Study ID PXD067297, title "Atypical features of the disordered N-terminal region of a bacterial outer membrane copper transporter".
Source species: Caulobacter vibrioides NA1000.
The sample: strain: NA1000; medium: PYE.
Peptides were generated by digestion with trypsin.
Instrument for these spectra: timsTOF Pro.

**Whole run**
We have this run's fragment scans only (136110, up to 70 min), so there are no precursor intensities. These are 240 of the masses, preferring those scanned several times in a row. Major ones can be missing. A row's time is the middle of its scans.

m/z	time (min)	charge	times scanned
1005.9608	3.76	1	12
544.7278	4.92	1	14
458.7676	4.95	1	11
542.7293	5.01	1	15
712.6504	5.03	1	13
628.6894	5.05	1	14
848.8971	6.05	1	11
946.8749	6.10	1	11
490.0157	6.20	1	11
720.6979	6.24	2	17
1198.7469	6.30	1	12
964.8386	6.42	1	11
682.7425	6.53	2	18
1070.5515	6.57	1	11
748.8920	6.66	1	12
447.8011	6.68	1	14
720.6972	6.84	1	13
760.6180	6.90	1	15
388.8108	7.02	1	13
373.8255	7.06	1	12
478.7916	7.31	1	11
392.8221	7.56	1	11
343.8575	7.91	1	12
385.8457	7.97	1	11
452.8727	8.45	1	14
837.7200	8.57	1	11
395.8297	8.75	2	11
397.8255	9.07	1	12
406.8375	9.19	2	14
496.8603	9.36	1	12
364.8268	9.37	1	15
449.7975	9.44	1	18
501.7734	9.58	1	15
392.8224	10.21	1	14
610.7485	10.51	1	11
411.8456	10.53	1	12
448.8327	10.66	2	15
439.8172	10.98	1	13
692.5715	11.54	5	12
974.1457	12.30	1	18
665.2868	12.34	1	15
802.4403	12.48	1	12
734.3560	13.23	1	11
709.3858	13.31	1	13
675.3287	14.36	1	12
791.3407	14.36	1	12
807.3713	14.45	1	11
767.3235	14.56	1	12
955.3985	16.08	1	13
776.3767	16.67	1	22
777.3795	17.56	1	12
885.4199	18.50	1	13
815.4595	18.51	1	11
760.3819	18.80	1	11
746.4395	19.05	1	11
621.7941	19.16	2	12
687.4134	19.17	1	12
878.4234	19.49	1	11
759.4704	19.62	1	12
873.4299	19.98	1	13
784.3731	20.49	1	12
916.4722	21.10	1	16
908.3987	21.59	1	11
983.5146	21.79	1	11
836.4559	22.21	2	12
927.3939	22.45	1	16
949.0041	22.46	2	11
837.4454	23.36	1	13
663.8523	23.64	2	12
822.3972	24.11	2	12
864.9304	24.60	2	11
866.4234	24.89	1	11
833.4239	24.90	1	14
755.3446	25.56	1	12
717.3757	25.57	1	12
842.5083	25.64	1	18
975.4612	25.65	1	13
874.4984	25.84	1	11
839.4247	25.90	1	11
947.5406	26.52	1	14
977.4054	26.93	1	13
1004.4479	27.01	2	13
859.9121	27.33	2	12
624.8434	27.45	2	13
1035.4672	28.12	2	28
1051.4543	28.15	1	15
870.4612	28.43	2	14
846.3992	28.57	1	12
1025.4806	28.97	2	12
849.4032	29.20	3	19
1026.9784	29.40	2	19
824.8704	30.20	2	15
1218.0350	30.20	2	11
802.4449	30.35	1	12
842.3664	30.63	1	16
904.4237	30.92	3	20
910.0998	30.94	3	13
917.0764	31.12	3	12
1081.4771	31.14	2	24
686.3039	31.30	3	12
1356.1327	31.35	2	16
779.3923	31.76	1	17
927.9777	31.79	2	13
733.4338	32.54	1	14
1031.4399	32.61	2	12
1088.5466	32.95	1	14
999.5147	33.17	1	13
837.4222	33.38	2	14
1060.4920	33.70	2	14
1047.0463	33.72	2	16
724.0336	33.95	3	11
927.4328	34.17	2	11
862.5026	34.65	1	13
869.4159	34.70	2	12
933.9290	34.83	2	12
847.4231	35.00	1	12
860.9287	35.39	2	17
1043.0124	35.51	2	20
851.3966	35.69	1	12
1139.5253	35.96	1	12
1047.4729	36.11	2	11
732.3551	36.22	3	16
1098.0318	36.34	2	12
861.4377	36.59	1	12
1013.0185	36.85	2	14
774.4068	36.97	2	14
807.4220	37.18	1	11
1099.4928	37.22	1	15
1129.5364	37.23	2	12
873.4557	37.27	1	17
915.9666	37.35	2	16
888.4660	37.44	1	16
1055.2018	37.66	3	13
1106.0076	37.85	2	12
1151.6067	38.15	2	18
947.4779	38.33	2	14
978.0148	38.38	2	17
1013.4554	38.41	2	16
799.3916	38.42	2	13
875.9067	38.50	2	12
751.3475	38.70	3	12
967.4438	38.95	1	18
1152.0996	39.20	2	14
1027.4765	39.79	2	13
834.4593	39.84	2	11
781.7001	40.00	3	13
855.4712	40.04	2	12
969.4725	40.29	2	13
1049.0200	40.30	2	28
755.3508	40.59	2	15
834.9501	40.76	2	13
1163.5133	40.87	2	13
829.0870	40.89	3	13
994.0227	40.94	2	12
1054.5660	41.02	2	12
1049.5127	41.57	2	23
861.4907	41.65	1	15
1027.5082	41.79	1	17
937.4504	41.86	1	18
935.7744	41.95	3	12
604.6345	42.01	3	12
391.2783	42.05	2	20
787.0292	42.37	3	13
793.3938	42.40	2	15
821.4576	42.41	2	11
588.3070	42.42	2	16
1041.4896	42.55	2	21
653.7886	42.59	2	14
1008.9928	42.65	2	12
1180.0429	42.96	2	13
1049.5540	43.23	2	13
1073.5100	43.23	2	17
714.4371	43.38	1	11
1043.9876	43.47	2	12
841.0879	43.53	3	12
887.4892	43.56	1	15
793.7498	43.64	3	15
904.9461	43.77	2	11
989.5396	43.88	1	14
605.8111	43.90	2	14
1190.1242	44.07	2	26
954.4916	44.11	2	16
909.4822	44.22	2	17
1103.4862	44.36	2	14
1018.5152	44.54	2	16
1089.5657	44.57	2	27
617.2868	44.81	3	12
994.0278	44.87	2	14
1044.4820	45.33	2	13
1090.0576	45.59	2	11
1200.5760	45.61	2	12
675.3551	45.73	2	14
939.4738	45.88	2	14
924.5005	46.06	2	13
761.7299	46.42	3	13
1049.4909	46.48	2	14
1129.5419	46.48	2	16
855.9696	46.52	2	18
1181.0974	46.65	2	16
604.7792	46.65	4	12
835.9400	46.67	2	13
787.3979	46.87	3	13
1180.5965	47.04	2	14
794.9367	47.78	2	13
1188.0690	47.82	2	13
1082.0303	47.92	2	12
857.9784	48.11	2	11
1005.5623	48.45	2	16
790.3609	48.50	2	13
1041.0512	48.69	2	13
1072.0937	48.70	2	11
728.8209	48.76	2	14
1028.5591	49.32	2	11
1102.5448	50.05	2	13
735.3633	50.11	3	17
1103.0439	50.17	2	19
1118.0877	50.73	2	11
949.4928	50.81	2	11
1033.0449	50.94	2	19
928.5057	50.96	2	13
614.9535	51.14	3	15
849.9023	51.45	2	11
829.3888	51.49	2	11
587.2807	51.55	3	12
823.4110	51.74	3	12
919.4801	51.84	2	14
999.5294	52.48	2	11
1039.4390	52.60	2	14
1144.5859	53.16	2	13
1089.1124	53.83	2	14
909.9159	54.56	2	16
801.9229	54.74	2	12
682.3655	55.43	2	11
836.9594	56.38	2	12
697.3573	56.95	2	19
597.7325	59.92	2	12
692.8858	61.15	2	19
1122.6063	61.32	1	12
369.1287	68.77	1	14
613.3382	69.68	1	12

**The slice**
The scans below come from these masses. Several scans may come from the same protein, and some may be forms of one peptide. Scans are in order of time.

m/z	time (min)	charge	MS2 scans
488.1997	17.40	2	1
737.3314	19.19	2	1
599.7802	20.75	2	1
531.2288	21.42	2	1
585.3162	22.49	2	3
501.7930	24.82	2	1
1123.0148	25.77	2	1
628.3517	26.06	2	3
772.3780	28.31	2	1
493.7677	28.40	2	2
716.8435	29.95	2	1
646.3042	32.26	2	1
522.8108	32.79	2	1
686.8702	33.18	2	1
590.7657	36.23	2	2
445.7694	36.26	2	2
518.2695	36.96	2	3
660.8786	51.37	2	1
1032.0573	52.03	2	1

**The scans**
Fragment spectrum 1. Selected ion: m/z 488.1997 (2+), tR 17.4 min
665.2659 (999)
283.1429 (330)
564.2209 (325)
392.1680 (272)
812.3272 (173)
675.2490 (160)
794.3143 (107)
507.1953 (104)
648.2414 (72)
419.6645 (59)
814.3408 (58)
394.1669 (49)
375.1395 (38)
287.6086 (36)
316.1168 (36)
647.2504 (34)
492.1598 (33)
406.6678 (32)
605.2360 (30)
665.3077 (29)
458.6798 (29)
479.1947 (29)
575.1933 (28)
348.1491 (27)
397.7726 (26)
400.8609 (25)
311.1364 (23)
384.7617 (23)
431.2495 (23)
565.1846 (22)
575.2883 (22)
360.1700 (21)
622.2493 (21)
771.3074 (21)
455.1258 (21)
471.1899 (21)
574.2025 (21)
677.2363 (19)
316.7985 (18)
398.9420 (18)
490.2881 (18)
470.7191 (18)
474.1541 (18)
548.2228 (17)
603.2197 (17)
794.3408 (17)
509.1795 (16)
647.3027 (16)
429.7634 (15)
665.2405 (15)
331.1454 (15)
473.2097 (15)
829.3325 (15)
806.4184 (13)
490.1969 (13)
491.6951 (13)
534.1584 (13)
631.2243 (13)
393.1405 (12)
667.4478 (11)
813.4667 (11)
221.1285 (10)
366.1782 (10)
Peptide call: YFTGDGC[Carbamidomethyl]R
Confidence: 0.99
Source protein: Acetyl-coenzyme A synthetase (acsA, Q9A2I0)
Labelled peaks: 392.1680 is y3; 507.1953 is y4; 564.2209 is y5; 665.2659 is y6; 812.3272 is y7; 406.6678 is y7^2; 311.1364 is b2; 375.1395 is y3-17; 647.2504 is y6-18; 648.2414 is y6-17; 794.3143 is y7-18; 394.1669 is b3-18; 283.1429 is a2; 479.1947 is p-18^2

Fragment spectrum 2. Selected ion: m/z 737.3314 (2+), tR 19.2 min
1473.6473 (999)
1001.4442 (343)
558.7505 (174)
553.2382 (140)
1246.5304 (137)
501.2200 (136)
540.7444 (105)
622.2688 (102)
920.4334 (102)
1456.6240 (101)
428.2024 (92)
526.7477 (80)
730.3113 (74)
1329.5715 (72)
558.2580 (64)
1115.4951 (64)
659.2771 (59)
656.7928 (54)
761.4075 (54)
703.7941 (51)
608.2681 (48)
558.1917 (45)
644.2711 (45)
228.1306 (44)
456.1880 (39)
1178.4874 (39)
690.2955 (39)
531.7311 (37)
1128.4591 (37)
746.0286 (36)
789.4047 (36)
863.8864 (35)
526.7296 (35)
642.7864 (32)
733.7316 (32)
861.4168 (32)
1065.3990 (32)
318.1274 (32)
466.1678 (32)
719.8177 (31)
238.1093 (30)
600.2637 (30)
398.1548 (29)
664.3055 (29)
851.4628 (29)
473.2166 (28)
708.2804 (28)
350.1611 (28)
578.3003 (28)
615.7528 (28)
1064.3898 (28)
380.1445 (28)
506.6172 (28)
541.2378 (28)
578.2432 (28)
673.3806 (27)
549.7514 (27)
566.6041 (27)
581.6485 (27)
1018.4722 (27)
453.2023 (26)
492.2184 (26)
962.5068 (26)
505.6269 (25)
Peptide call: GVAMNPVDHPHGGGE
Confidence: 0.99
Source protein: Large ribosomal subunit protein uL2 (rplB, B8H4D7)
Labelled peaks: 456.1880 is y5; 553.2382 is y6; 690.2955 is y7; 1001.4442 is y10; 501.2200 is y10^2; 1115.4951 is y11; 558.2580 is y11^2; 1246.5304 is y12; 659.2771 is y13^2; 228.1306 is b3; 473.2166 is b5; 1018.4722 is b10; 492.2184 is y10-18^2; 1473.6473 is p

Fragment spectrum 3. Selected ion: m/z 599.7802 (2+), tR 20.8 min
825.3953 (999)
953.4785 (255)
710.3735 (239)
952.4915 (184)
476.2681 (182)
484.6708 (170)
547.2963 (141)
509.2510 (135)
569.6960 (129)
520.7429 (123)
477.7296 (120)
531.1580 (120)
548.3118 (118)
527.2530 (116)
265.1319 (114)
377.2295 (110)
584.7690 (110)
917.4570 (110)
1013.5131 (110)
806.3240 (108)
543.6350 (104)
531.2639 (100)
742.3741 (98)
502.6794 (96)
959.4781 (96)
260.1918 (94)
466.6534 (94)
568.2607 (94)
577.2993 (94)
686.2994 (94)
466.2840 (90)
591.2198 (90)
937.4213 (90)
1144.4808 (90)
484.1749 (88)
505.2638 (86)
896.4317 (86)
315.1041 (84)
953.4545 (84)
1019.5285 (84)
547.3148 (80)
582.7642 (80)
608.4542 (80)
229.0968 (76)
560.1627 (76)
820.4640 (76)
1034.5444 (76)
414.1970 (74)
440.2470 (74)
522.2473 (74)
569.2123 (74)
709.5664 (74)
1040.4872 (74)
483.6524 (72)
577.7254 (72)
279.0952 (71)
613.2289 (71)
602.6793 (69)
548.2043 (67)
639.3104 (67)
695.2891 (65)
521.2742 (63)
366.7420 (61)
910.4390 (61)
Peptide call: SASQDYATDLK
Confidence: 0.99
Source protein: TonB-dependent receptor (CCNA_03249, A0A0H3CBW4)
Labelled peaks: 260.1918 is y2; 476.2681 is y4; 547.3148 is y5; 710.3735 is y6; 825.3953 is y7; 953.4545 is y8; 1040.4872 is y9; 520.7429 is y9^2; 806.3240 is b8-18

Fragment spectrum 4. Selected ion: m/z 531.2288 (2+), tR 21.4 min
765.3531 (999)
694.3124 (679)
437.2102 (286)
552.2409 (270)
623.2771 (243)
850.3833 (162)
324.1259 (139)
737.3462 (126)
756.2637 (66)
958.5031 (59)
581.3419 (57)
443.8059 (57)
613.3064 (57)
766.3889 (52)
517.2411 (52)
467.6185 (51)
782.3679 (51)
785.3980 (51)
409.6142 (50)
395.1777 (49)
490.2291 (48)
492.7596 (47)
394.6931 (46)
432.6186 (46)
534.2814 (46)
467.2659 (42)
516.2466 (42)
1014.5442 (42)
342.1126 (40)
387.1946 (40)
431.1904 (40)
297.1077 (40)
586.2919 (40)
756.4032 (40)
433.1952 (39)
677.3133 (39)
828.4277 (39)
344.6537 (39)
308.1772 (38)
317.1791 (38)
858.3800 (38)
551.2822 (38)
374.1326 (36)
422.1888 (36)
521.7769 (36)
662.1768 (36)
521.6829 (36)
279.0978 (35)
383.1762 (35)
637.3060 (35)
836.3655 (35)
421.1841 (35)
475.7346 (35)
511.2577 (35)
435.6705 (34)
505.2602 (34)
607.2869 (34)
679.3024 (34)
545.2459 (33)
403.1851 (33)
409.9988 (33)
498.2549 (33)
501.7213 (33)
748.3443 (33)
Peptide call: DAHIDAAAYD
Confidence: 0.99
Source protein: Acetyl-coenzyme A synthetase (acsA, Q9A2I0)
Labelled peaks: 297.1077 is y2; 324.1259 is b3; 437.2102 is b4; 552.2409 is b5; 623.2771 is b6; 694.3124 is b7; 765.3531 is b8; 383.1762 is b8^2; 279.0978 is y2-18

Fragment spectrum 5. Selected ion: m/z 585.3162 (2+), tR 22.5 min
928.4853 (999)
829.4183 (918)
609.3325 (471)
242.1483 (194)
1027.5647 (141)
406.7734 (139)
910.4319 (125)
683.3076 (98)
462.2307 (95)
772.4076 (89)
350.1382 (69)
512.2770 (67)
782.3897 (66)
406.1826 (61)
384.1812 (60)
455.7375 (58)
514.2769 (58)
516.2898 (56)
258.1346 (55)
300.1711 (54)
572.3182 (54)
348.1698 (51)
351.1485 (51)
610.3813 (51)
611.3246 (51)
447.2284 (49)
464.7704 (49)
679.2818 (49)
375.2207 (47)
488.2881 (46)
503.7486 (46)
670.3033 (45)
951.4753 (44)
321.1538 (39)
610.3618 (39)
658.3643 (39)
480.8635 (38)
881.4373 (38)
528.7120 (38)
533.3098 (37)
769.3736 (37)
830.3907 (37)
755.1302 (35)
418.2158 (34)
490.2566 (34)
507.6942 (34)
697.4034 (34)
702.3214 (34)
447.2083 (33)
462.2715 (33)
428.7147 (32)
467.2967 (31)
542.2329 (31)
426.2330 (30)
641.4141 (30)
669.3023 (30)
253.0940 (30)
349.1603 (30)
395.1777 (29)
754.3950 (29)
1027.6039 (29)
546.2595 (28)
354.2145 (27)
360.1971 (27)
Peptide call: AAVVGYPHDIK
Confidence: 0.99
Source protein: Acetyl-coenzyme A synthetase (acsA, Q9A2I0)
Labelled peaks: 375.2207 is y3; 512.2770 is y4; 609.3325 is y5; 772.4076 is y6; 829.4183 is y7; 928.4853 is y8; 1027.5647 is y9; 514.2769 is y9^2; 242.1483 is b3; 658.3643 is b7; 910.4319 is b9; 754.3950 is y6-18; 455.7375 is y8-18^2; 253.0940 is int. HD

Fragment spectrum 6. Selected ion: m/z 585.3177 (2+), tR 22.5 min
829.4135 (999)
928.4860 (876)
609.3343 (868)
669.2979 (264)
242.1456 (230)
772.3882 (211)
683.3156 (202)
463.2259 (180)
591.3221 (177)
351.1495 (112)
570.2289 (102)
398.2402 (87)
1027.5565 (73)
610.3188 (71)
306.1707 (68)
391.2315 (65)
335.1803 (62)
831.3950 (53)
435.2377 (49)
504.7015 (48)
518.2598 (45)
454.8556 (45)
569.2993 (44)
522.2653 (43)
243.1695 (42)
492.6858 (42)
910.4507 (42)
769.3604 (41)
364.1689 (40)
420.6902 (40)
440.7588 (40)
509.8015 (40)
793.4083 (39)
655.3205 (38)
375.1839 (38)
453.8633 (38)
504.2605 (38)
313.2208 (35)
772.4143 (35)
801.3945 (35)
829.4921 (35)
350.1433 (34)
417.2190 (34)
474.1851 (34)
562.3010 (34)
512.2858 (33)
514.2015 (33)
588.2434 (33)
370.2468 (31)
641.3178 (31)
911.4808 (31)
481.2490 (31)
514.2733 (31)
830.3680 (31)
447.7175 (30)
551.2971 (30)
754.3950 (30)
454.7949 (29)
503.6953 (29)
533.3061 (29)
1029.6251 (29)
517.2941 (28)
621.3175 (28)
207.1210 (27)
Same precursor as scan 5 and at about the same time. Shared peaks include that scan's b3, b9, y4, y5, y7, y8, y9 and y9^2.
Peptide call: AAVVGYPHDIK
Confidence: 0.99
Source protein: Acetyl-coenzyme A synthetase (acsA, Q9A2I0)
Labelled peaks: 512.2858 is y4; 609.3343 is y5; 772.3882 is y6; 829.4135 is y7; 928.4860 is y8; 1027.5565 is y9; 514.2733 is y9^2; 242.1456 is b3; 398.2402 is b5; 910.4507 is b9; 243.1695 is y2-17; 591.3221 is y5-18; 754.3950 is y6-18; 370.2468 is a5; 350.1433 is int. PHD; 463.2259 is int. PHDI

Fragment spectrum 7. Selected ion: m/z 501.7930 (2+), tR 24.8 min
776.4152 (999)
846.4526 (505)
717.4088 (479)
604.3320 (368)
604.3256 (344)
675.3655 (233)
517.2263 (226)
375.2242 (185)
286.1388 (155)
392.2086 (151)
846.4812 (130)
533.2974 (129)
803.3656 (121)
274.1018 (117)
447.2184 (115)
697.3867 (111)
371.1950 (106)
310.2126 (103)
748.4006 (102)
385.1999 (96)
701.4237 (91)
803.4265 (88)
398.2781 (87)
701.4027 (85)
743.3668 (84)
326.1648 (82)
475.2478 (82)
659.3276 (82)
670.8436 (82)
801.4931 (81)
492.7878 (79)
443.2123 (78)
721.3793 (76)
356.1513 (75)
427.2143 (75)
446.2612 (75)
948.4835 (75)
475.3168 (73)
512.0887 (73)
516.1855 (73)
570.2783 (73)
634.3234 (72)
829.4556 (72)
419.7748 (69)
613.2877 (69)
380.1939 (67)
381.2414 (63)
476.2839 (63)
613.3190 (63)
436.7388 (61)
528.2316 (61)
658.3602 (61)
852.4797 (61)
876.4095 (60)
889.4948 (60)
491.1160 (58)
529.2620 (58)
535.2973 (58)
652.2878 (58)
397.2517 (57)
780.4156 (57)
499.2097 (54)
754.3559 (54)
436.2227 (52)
Peptide call: IITAASADLK
Confidence: 0.99
Source protein: YjgP/YjgQ family membrane permease (CCNA_01214, A0A0H3C6S8)
Labelled peaks: 375.2242 is y3; 446.2612 is y4; 533.2974 is y5; 604.3320 is y6; 675.3655 is y7; 776.4152 is y8; 889.4948 is y9; 380.1939 is y8-17^2; 436.7388 is y9-17^2; 310.2126 is b3-18; 492.7878 is p-18^2; 274.1018 is int. SAD

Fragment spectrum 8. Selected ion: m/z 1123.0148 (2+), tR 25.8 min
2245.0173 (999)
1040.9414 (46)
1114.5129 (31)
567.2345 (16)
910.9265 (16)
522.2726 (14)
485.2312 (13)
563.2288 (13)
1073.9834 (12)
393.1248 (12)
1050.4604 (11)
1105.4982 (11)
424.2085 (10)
Peptide call: unidentified

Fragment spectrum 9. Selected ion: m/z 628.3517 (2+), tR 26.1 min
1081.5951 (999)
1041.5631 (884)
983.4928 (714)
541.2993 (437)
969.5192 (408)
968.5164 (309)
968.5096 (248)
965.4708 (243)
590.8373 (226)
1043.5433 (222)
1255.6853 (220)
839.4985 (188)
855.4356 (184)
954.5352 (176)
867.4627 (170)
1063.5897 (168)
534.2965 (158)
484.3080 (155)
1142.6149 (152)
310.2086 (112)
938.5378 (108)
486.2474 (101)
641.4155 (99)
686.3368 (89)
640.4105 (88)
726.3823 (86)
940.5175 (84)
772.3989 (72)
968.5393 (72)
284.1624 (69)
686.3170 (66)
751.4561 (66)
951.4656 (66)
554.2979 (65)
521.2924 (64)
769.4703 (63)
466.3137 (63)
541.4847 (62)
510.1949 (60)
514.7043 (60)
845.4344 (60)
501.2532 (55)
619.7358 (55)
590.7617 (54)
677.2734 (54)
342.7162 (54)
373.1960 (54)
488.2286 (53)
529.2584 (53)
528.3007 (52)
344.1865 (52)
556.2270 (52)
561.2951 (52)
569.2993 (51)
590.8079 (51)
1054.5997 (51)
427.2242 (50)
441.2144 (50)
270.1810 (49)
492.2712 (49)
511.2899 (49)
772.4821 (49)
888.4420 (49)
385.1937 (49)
Peptide call: ITSDAQRPVLVG
Confidence: 0.99
Source protein: TonB-dependent receptor (CCNA_03249, A0A0H3CBW4)
Labelled peaks: 484.3080 is y5; 640.4105 is y6; 839.4985 is y8; 954.5352 is y9; 1041.5631 is y10; 521.2924 is y10^2; 1142.6149 is y11; 488.2286 is b5; 772.3989 is b7; 968.5164 is b9; 1081.5951 is b10; 541.2993 is b10^2; 590.8373 is b11^2; 270.1810 is y3-18; 751.4561 is y7-17; 284.1624 is b3-18; 1063.5897 is b10-18; 940.5175 is a9; 310.2086 is int. PVL; 466.3137 is int. RPVL

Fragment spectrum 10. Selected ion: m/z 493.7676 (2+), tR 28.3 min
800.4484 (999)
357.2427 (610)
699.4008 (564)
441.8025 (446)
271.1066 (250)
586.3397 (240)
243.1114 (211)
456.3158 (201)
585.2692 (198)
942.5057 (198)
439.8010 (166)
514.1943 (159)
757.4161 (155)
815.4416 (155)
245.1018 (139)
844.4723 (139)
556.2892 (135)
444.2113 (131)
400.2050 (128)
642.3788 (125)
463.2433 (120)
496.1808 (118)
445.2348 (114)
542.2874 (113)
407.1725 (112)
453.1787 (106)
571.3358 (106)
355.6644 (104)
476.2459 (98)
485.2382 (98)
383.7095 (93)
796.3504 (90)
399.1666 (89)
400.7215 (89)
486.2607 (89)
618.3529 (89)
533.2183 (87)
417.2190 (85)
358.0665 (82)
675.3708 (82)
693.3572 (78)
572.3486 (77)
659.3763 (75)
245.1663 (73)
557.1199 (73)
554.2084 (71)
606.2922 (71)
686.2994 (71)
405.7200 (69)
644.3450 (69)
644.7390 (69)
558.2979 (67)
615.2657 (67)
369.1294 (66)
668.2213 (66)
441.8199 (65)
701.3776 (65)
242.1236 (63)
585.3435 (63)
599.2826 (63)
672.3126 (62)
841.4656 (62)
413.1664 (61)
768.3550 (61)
Peptide call: WTGADVPLK
Confidence: 0.99
Source protein: Acetyl-coenzyme A synthetase (acsA, Q9A2I0)
Labelled peaks: 456.3158 is y4; 571.3358 is y5; 642.3788 is y6; 699.4008 is y7; 800.4484 is y8

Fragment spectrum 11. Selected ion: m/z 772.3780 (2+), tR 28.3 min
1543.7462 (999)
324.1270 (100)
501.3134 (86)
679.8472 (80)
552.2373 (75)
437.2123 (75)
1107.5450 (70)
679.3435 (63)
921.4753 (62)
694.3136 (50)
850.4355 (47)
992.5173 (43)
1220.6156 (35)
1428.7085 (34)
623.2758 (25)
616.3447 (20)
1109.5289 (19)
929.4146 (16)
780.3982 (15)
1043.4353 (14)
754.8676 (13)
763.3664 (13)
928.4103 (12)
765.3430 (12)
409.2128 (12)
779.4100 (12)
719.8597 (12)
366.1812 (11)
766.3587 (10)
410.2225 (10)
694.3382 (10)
Against scan 4, the neutral mass is about 482.30 Da heavier. The peaks in common include that scan's b3, b4, b5, b6, b7 and b8. Shifted by that mass: that scan's y2 to 779.4100 (y7 here).
Peptide call: DAHIDAAAYDAALAR
Confidence: 0.99
Source protein: Acetyl-coenzyme A synthetase (acsA, Q9A2I0)
Labelled peaks: 501.3134 is y5; 616.3447 is y6; 779.4100 is y7; 850.4355 is y8; 921.4753 is y9; 992.5173 is y10; 1107.5450 is y11; 1220.6156 is y12; 679.3435 is y13^2; 1428.7085 is y14; 324.1270 is b3; 437.2123 is b4; 552.2373 is b5; 623.2758 is b6; 694.3136 is b7; 765.3430 is b8; 928.4103 is b9; 1043.4353 is b10; 763.3664 is p-18^2; 1543.7462 is p; 679.8472 is y13^2 iso1

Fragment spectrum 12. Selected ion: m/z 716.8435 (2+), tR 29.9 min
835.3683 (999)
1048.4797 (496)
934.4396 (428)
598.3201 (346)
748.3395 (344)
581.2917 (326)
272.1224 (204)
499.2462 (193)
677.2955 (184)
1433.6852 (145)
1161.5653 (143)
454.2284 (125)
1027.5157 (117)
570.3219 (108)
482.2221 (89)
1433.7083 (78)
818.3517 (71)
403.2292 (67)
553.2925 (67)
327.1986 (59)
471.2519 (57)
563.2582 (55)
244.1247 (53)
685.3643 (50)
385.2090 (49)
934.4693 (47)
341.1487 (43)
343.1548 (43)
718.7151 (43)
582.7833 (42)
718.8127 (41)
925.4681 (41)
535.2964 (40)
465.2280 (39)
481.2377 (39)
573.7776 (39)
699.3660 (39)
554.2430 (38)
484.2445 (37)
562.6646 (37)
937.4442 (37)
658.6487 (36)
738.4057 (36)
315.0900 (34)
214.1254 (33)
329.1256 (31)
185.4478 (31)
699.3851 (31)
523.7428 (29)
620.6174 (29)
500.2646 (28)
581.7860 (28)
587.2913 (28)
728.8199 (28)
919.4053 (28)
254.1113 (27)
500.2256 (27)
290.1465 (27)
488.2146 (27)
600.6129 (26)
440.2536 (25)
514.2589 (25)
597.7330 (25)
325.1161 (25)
Peptide call: DGVLNVSANC[Carbamidomethyl]IDR
Confidence: 0.99
Source protein: Acetyl-coenzyme A synthetase (acsA, Q9A2I0)
Labelled peaks: 290.1465 is y2; 403.2292 is y3; 563.2582 is y4; 677.2955 is y5; 748.3395 is y6; 835.3683 is y7; 934.4396 is y8; 1048.4797 is y9; 1161.5653 is y10; 581.2917 is y10^2; 272.1224 is b3; 385.2090 is b4; 499.2462 is b5; 598.3201 is b6; 685.3643 is b7; 818.3517 is y7-17; 254.1113 is b3-18; 481.2377 is b5-18; 482.2221 is b5-17; 244.1247 is a3; 471.2519 is a5; 570.3219 is a6

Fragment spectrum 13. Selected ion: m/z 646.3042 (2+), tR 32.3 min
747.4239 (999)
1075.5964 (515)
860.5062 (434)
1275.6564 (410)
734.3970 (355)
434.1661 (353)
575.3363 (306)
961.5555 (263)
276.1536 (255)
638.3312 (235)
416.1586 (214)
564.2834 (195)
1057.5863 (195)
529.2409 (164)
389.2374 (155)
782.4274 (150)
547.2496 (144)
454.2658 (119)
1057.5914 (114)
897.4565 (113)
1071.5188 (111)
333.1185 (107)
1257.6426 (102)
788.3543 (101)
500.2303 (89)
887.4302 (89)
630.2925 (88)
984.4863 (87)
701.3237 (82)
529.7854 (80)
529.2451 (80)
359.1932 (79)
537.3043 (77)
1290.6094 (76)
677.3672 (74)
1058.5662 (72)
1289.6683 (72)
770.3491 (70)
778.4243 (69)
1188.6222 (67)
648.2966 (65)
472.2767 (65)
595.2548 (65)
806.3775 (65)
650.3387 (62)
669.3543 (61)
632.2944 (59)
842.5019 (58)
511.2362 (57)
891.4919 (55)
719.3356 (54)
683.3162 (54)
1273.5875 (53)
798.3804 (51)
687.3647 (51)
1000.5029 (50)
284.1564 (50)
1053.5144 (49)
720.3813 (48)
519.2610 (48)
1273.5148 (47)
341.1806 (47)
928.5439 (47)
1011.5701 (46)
Peptide call: GYSSYGLGNAFR
Confidence: 0.90
Source protein: TonB-dependent receptor (CCNA_03249, A0A0H3CBW4)
Labelled peaks: 564.2834 is y5; 677.3672 is y6; 734.3970 is y7; 897.4565 is y8; 984.4863 is y9; 1071.5188 is y10; 359.1932 is y7-17^2; 1053.5144 is y10-18

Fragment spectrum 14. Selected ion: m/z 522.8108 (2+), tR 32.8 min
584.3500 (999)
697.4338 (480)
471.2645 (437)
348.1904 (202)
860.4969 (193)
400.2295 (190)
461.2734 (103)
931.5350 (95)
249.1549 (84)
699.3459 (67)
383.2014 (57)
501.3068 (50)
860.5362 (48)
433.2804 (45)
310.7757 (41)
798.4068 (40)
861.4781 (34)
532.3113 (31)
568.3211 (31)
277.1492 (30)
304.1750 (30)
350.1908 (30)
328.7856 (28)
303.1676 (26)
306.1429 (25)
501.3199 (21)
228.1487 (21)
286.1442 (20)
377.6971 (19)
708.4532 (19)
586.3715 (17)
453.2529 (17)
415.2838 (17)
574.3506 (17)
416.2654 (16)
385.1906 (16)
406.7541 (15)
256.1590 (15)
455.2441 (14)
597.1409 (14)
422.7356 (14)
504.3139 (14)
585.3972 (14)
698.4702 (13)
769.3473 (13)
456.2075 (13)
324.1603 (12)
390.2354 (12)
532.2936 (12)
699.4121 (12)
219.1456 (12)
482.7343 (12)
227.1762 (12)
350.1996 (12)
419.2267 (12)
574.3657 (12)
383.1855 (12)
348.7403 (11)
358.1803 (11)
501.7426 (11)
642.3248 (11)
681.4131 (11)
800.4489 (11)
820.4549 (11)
Peptide call: LAYILAPQR
Confidence: 0.99
Source protein: Large ribosomal subunit protein uL2 (rplB, B8H4D7)
Labelled peaks: 400.2295 is y3; 471.2645 is y4; 584.3500 is y5; 697.4338 is y6; 860.4969 is y7; 931.5350 is y8; 348.1904 is b3; 461.2734 is b4; 383.2014 is y3-17; 453.2529 is y4-18; 433.2804 is a4; 227.1762 is int. IL; 390.2354 is int. YIL

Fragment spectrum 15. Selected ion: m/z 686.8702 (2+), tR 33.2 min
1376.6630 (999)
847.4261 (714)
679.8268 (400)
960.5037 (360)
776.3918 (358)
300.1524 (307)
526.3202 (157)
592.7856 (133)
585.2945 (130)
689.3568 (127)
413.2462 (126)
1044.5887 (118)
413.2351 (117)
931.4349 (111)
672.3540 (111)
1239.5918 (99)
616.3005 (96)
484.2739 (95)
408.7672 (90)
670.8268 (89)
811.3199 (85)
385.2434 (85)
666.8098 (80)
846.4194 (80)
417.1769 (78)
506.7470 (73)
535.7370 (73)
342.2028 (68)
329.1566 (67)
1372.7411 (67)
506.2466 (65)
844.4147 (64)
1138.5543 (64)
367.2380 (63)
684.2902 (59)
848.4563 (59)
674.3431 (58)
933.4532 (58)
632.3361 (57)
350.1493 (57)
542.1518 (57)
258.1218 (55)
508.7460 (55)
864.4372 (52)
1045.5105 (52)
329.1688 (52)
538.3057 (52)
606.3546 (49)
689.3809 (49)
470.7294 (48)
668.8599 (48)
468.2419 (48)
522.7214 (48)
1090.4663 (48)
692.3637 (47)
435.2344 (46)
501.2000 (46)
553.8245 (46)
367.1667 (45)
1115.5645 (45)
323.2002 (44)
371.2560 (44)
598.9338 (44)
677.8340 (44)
Peptide call: IDALLASGQSLER
Confidence: 0.99
Source protein: YjgP/YjgQ family membrane permease (CCNA_01214, A0A0H3C6S8)
Labelled peaks: 632.3361 is y5; 689.3568 is y6; 776.3918 is y7; 847.4261 is y8; 960.5037 is y9; 300.1524 is b3; 413.2351 is b4; 526.3202 is b5; 385.2434 is a4; 1372.7411 is p

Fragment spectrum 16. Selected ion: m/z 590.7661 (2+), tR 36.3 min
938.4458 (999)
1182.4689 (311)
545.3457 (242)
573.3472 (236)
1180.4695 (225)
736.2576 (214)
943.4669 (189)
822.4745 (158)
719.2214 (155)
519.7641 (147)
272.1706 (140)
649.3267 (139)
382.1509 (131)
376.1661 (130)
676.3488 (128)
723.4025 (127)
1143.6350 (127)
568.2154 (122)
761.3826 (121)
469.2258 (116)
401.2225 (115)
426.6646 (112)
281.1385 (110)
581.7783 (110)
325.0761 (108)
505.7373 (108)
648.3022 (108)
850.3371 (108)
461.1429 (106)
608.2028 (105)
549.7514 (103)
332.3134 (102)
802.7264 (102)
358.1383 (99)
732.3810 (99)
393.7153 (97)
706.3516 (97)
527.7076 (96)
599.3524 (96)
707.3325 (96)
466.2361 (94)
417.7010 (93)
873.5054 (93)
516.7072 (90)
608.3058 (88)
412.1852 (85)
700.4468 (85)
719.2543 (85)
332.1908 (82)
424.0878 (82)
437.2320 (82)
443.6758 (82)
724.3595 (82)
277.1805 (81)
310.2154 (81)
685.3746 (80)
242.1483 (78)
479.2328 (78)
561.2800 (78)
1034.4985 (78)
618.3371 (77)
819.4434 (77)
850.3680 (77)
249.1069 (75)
Peptide call: AFLLQGGDC[Carbamidomethyl]AE
Confidence: 0.60
Next best: none of these, 0.40
Source protein: Phospho-2-dehydro-3-deoxyheptonate aldolase (CCNA_02385, A0A0H3CBY3), if the peptide is right
Labelled peaks: 608.2028 is y6; 736.2576 is y7; 332.1908 is b3; 573.3472 is b5; 719.2214 is y7-17; 545.3457 is a5

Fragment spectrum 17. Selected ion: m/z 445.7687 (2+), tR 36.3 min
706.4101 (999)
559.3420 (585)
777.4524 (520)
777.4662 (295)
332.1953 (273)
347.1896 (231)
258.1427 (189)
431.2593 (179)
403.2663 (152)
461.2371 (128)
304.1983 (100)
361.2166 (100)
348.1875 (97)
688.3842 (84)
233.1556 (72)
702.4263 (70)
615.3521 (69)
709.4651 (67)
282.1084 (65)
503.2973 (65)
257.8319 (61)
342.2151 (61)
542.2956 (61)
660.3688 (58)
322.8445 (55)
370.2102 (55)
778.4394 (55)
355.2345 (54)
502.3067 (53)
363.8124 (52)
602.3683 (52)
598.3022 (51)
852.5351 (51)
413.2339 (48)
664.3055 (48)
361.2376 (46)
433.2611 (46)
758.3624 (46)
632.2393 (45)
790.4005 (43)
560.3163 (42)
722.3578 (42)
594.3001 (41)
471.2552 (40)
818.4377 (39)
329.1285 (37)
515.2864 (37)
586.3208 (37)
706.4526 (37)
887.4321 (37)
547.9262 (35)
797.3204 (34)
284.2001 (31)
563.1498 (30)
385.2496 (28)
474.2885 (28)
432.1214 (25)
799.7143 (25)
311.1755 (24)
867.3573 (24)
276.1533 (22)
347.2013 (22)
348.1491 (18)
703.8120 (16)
Peptide call: LAFLVAEK
Confidence: 0.98
Source protein: Phospho-2-dehydro-3-deoxyheptonate aldolase (CCNA_02385, A0A0H3CBY3)
Labelled peaks: 276.1533 is y2; 347.1896 is y3; 559.3420 is y5; 706.4101 is y6; 777.4524 is y7; 332.1953 is b3; 258.1427 is y2-18; 304.1983 is a3; 413.2339 is int. LVAE

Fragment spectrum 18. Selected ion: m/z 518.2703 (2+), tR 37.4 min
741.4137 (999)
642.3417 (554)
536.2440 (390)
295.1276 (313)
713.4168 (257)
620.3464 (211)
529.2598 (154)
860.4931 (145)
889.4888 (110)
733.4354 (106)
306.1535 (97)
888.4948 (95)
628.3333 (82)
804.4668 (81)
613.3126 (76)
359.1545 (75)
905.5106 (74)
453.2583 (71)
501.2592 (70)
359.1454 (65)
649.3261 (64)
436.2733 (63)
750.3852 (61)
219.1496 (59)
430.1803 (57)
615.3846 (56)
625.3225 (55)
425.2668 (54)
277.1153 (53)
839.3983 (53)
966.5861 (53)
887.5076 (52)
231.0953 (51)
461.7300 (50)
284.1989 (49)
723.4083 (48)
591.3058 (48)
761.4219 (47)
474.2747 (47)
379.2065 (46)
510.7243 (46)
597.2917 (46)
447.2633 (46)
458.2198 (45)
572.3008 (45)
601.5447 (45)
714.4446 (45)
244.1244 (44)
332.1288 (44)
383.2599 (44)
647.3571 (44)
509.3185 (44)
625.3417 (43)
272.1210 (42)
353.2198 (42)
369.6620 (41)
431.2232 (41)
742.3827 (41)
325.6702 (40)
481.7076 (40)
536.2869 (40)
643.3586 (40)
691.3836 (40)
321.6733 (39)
Peptide call: KDDVALVFE
Confidence: 0.99
Source protein: Acetyl-coenzyme A synthetase (acsA, Q9A2I0)
Labelled peaks: 295.1276 is y2; 244.1244 is b2; 359.1545 is b3; 458.2198 is b4; 529.2598 is b5; 642.3417 is b6; 321.6733 is b6^2; 741.4137 is b7; 888.4948 is b8; 277.1153 is y2-18; 625.3225 is b6-17; 723.4083 is b7-18; 713.4168 is a7

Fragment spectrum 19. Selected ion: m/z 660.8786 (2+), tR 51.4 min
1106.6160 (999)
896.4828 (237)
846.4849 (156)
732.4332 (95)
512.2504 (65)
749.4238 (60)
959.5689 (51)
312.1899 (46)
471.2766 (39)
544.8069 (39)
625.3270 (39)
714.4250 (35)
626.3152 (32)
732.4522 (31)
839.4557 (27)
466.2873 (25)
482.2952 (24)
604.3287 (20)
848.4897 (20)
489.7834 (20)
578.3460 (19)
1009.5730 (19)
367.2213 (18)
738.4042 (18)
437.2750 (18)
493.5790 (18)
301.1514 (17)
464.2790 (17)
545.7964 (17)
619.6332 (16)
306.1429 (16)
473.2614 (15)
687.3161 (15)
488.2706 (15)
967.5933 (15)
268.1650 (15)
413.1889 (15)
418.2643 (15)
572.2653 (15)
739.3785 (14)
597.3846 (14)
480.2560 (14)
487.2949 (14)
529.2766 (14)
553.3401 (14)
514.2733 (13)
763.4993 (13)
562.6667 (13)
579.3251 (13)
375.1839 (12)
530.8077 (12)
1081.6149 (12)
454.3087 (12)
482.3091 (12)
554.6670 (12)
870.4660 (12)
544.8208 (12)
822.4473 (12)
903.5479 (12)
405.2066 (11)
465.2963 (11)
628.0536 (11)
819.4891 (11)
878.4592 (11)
Peptide call: TLPIGTIIHNIE
Confidence: 0.99
Source protein: Large ribosomal subunit protein uL2 (rplB, B8H4D7)
Labelled peaks: 375.1839 is y3; 512.2504 is y4; 625.3270 is y5; 738.4042 is y6; 839.4557 is y7; 896.4828 is y8; 1009.5730 is y9; 1106.6160 is y10; 312.1899 is b3; 482.2952 is b5; 530.8077 is b10^2; 878.4592 is y8-18; 544.8069 is y10-18^2; 464.2790 is b5-18; 578.3460 is b11-18^2; 268.1650 is int. PIG

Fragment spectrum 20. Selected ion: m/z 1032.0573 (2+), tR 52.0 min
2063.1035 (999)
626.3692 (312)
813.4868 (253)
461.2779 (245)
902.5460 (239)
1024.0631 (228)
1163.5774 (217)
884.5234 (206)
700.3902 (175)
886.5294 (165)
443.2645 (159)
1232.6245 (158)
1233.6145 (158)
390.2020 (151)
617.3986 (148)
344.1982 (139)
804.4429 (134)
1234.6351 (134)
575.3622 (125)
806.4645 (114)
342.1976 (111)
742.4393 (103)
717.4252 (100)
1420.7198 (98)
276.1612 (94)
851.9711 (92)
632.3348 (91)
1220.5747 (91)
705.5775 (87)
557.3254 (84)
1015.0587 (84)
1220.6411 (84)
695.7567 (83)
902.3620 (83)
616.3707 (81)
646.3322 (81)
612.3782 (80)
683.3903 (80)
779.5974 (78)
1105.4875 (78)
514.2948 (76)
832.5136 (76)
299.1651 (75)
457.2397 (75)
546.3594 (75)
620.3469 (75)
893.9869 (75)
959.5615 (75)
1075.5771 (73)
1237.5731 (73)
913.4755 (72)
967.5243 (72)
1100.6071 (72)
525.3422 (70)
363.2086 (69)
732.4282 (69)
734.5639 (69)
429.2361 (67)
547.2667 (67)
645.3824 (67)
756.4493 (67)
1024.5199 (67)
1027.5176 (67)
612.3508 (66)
Peptide call: FLTVLASVAGDGQSTLINTR
Confidence: 0.99
Source protein: TonB-dependent receptor (CCNA_03249, A0A0H3CBW4)
Labelled peaks: 276.1612 is y2; 390.2020 is y3; 616.3707 is y5; 717.4252 is y6; 804.4429 is y7; 1232.6245 is y12; 461.2779 is b4; 732.4282 is b7; 902.5460 is b9; 959.5615 is b10; 700.3902 is y6-17; 344.1982 is b3-18; 443.2645 is b4-18; 813.4868 is b8-18; 884.5234 is b9-18; 2063.1035 is p

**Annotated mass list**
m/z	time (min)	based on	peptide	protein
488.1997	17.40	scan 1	YFTGDGC[Carbamidomethyl]R	acsA
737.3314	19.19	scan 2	GVAMNPVDHPHGGGE	rplB
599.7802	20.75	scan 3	SASQDYATDLK	TonB-dependent receptor (A0A0H3CBW4)
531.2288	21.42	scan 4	DAHIDAAAYD	acsA
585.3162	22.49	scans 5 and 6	AAVVGYPHDIK	acsA
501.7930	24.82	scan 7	IITAASADLK	YjgP/YjgQ family membrane permease (A0A0H3C6S8)
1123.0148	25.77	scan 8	not assigned	-
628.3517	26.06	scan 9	ITSDAQRPVLVG	TonB-dependent receptor (A0A0H3CBW4)
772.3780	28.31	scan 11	DAHIDAAAYDAALAR	acsA
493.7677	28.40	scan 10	WTGADVPLK	acsA
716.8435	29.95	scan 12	DGVLNVSANC[Carbamidomethyl]IDR	acsA
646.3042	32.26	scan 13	GYSSYGLGNAFR	TonB-dependent receptor (A0A0H3CBW4)
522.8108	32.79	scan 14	LAYILAPQR	rplB
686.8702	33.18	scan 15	IDALLASGQSLER	YjgP/YjgQ family membrane permease (A0A0H3C6S8)
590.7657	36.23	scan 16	AFLLQGGDC[Carbamidomethyl]AE (uncertain)	Phospho-2-dehydro-3-deoxyheptonate aldolase (A0A0H3CBY3), if the peptide is right
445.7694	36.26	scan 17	LAFLVAEK	Phospho-2-dehydro-3-deoxyheptonate aldolase (A0A0H3CBY3)
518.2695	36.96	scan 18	KDDVALVFE	acsA
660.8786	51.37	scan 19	TLPIGTIIHNIE	rplB
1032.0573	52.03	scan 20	FLTVLASVAGDGQSTLINTR	TonB-dependent receptor (A0A0H3CBW4)

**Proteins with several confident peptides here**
- Scans 1, 4, 5, 6, 10, 11, 12 and 18: 7 peptides of Acetyl-coenzyme A synthetase (acsA, Q9A2I0). These scans cover residues 17-31, 73-85, 91-99, 221-229, 495-502 and 544-554 of its 647 residues.
- Scans 2, 14 and 19: 3 peptides of Large ribosomal subunit protein uL2 (rplB, B8H4D7). These scans cover residues 101-109, 134-145 and 222-236 of its 279 residues.
- Scans 3, 9, 13 and 20: 4 peptides of TonB-dependent receptor (CCNA_03249, A0A0H3CBW4). These scans cover residues 448-478, 489-500 and 720-731 of its 840 residues.
- Scans 7 and 15: 2 peptides of YjgP/YjgQ family membrane permease (CCNA_01214, A0A0H3C6S8). These scans cover residues 96-108 and 196-205 of its 406 residues.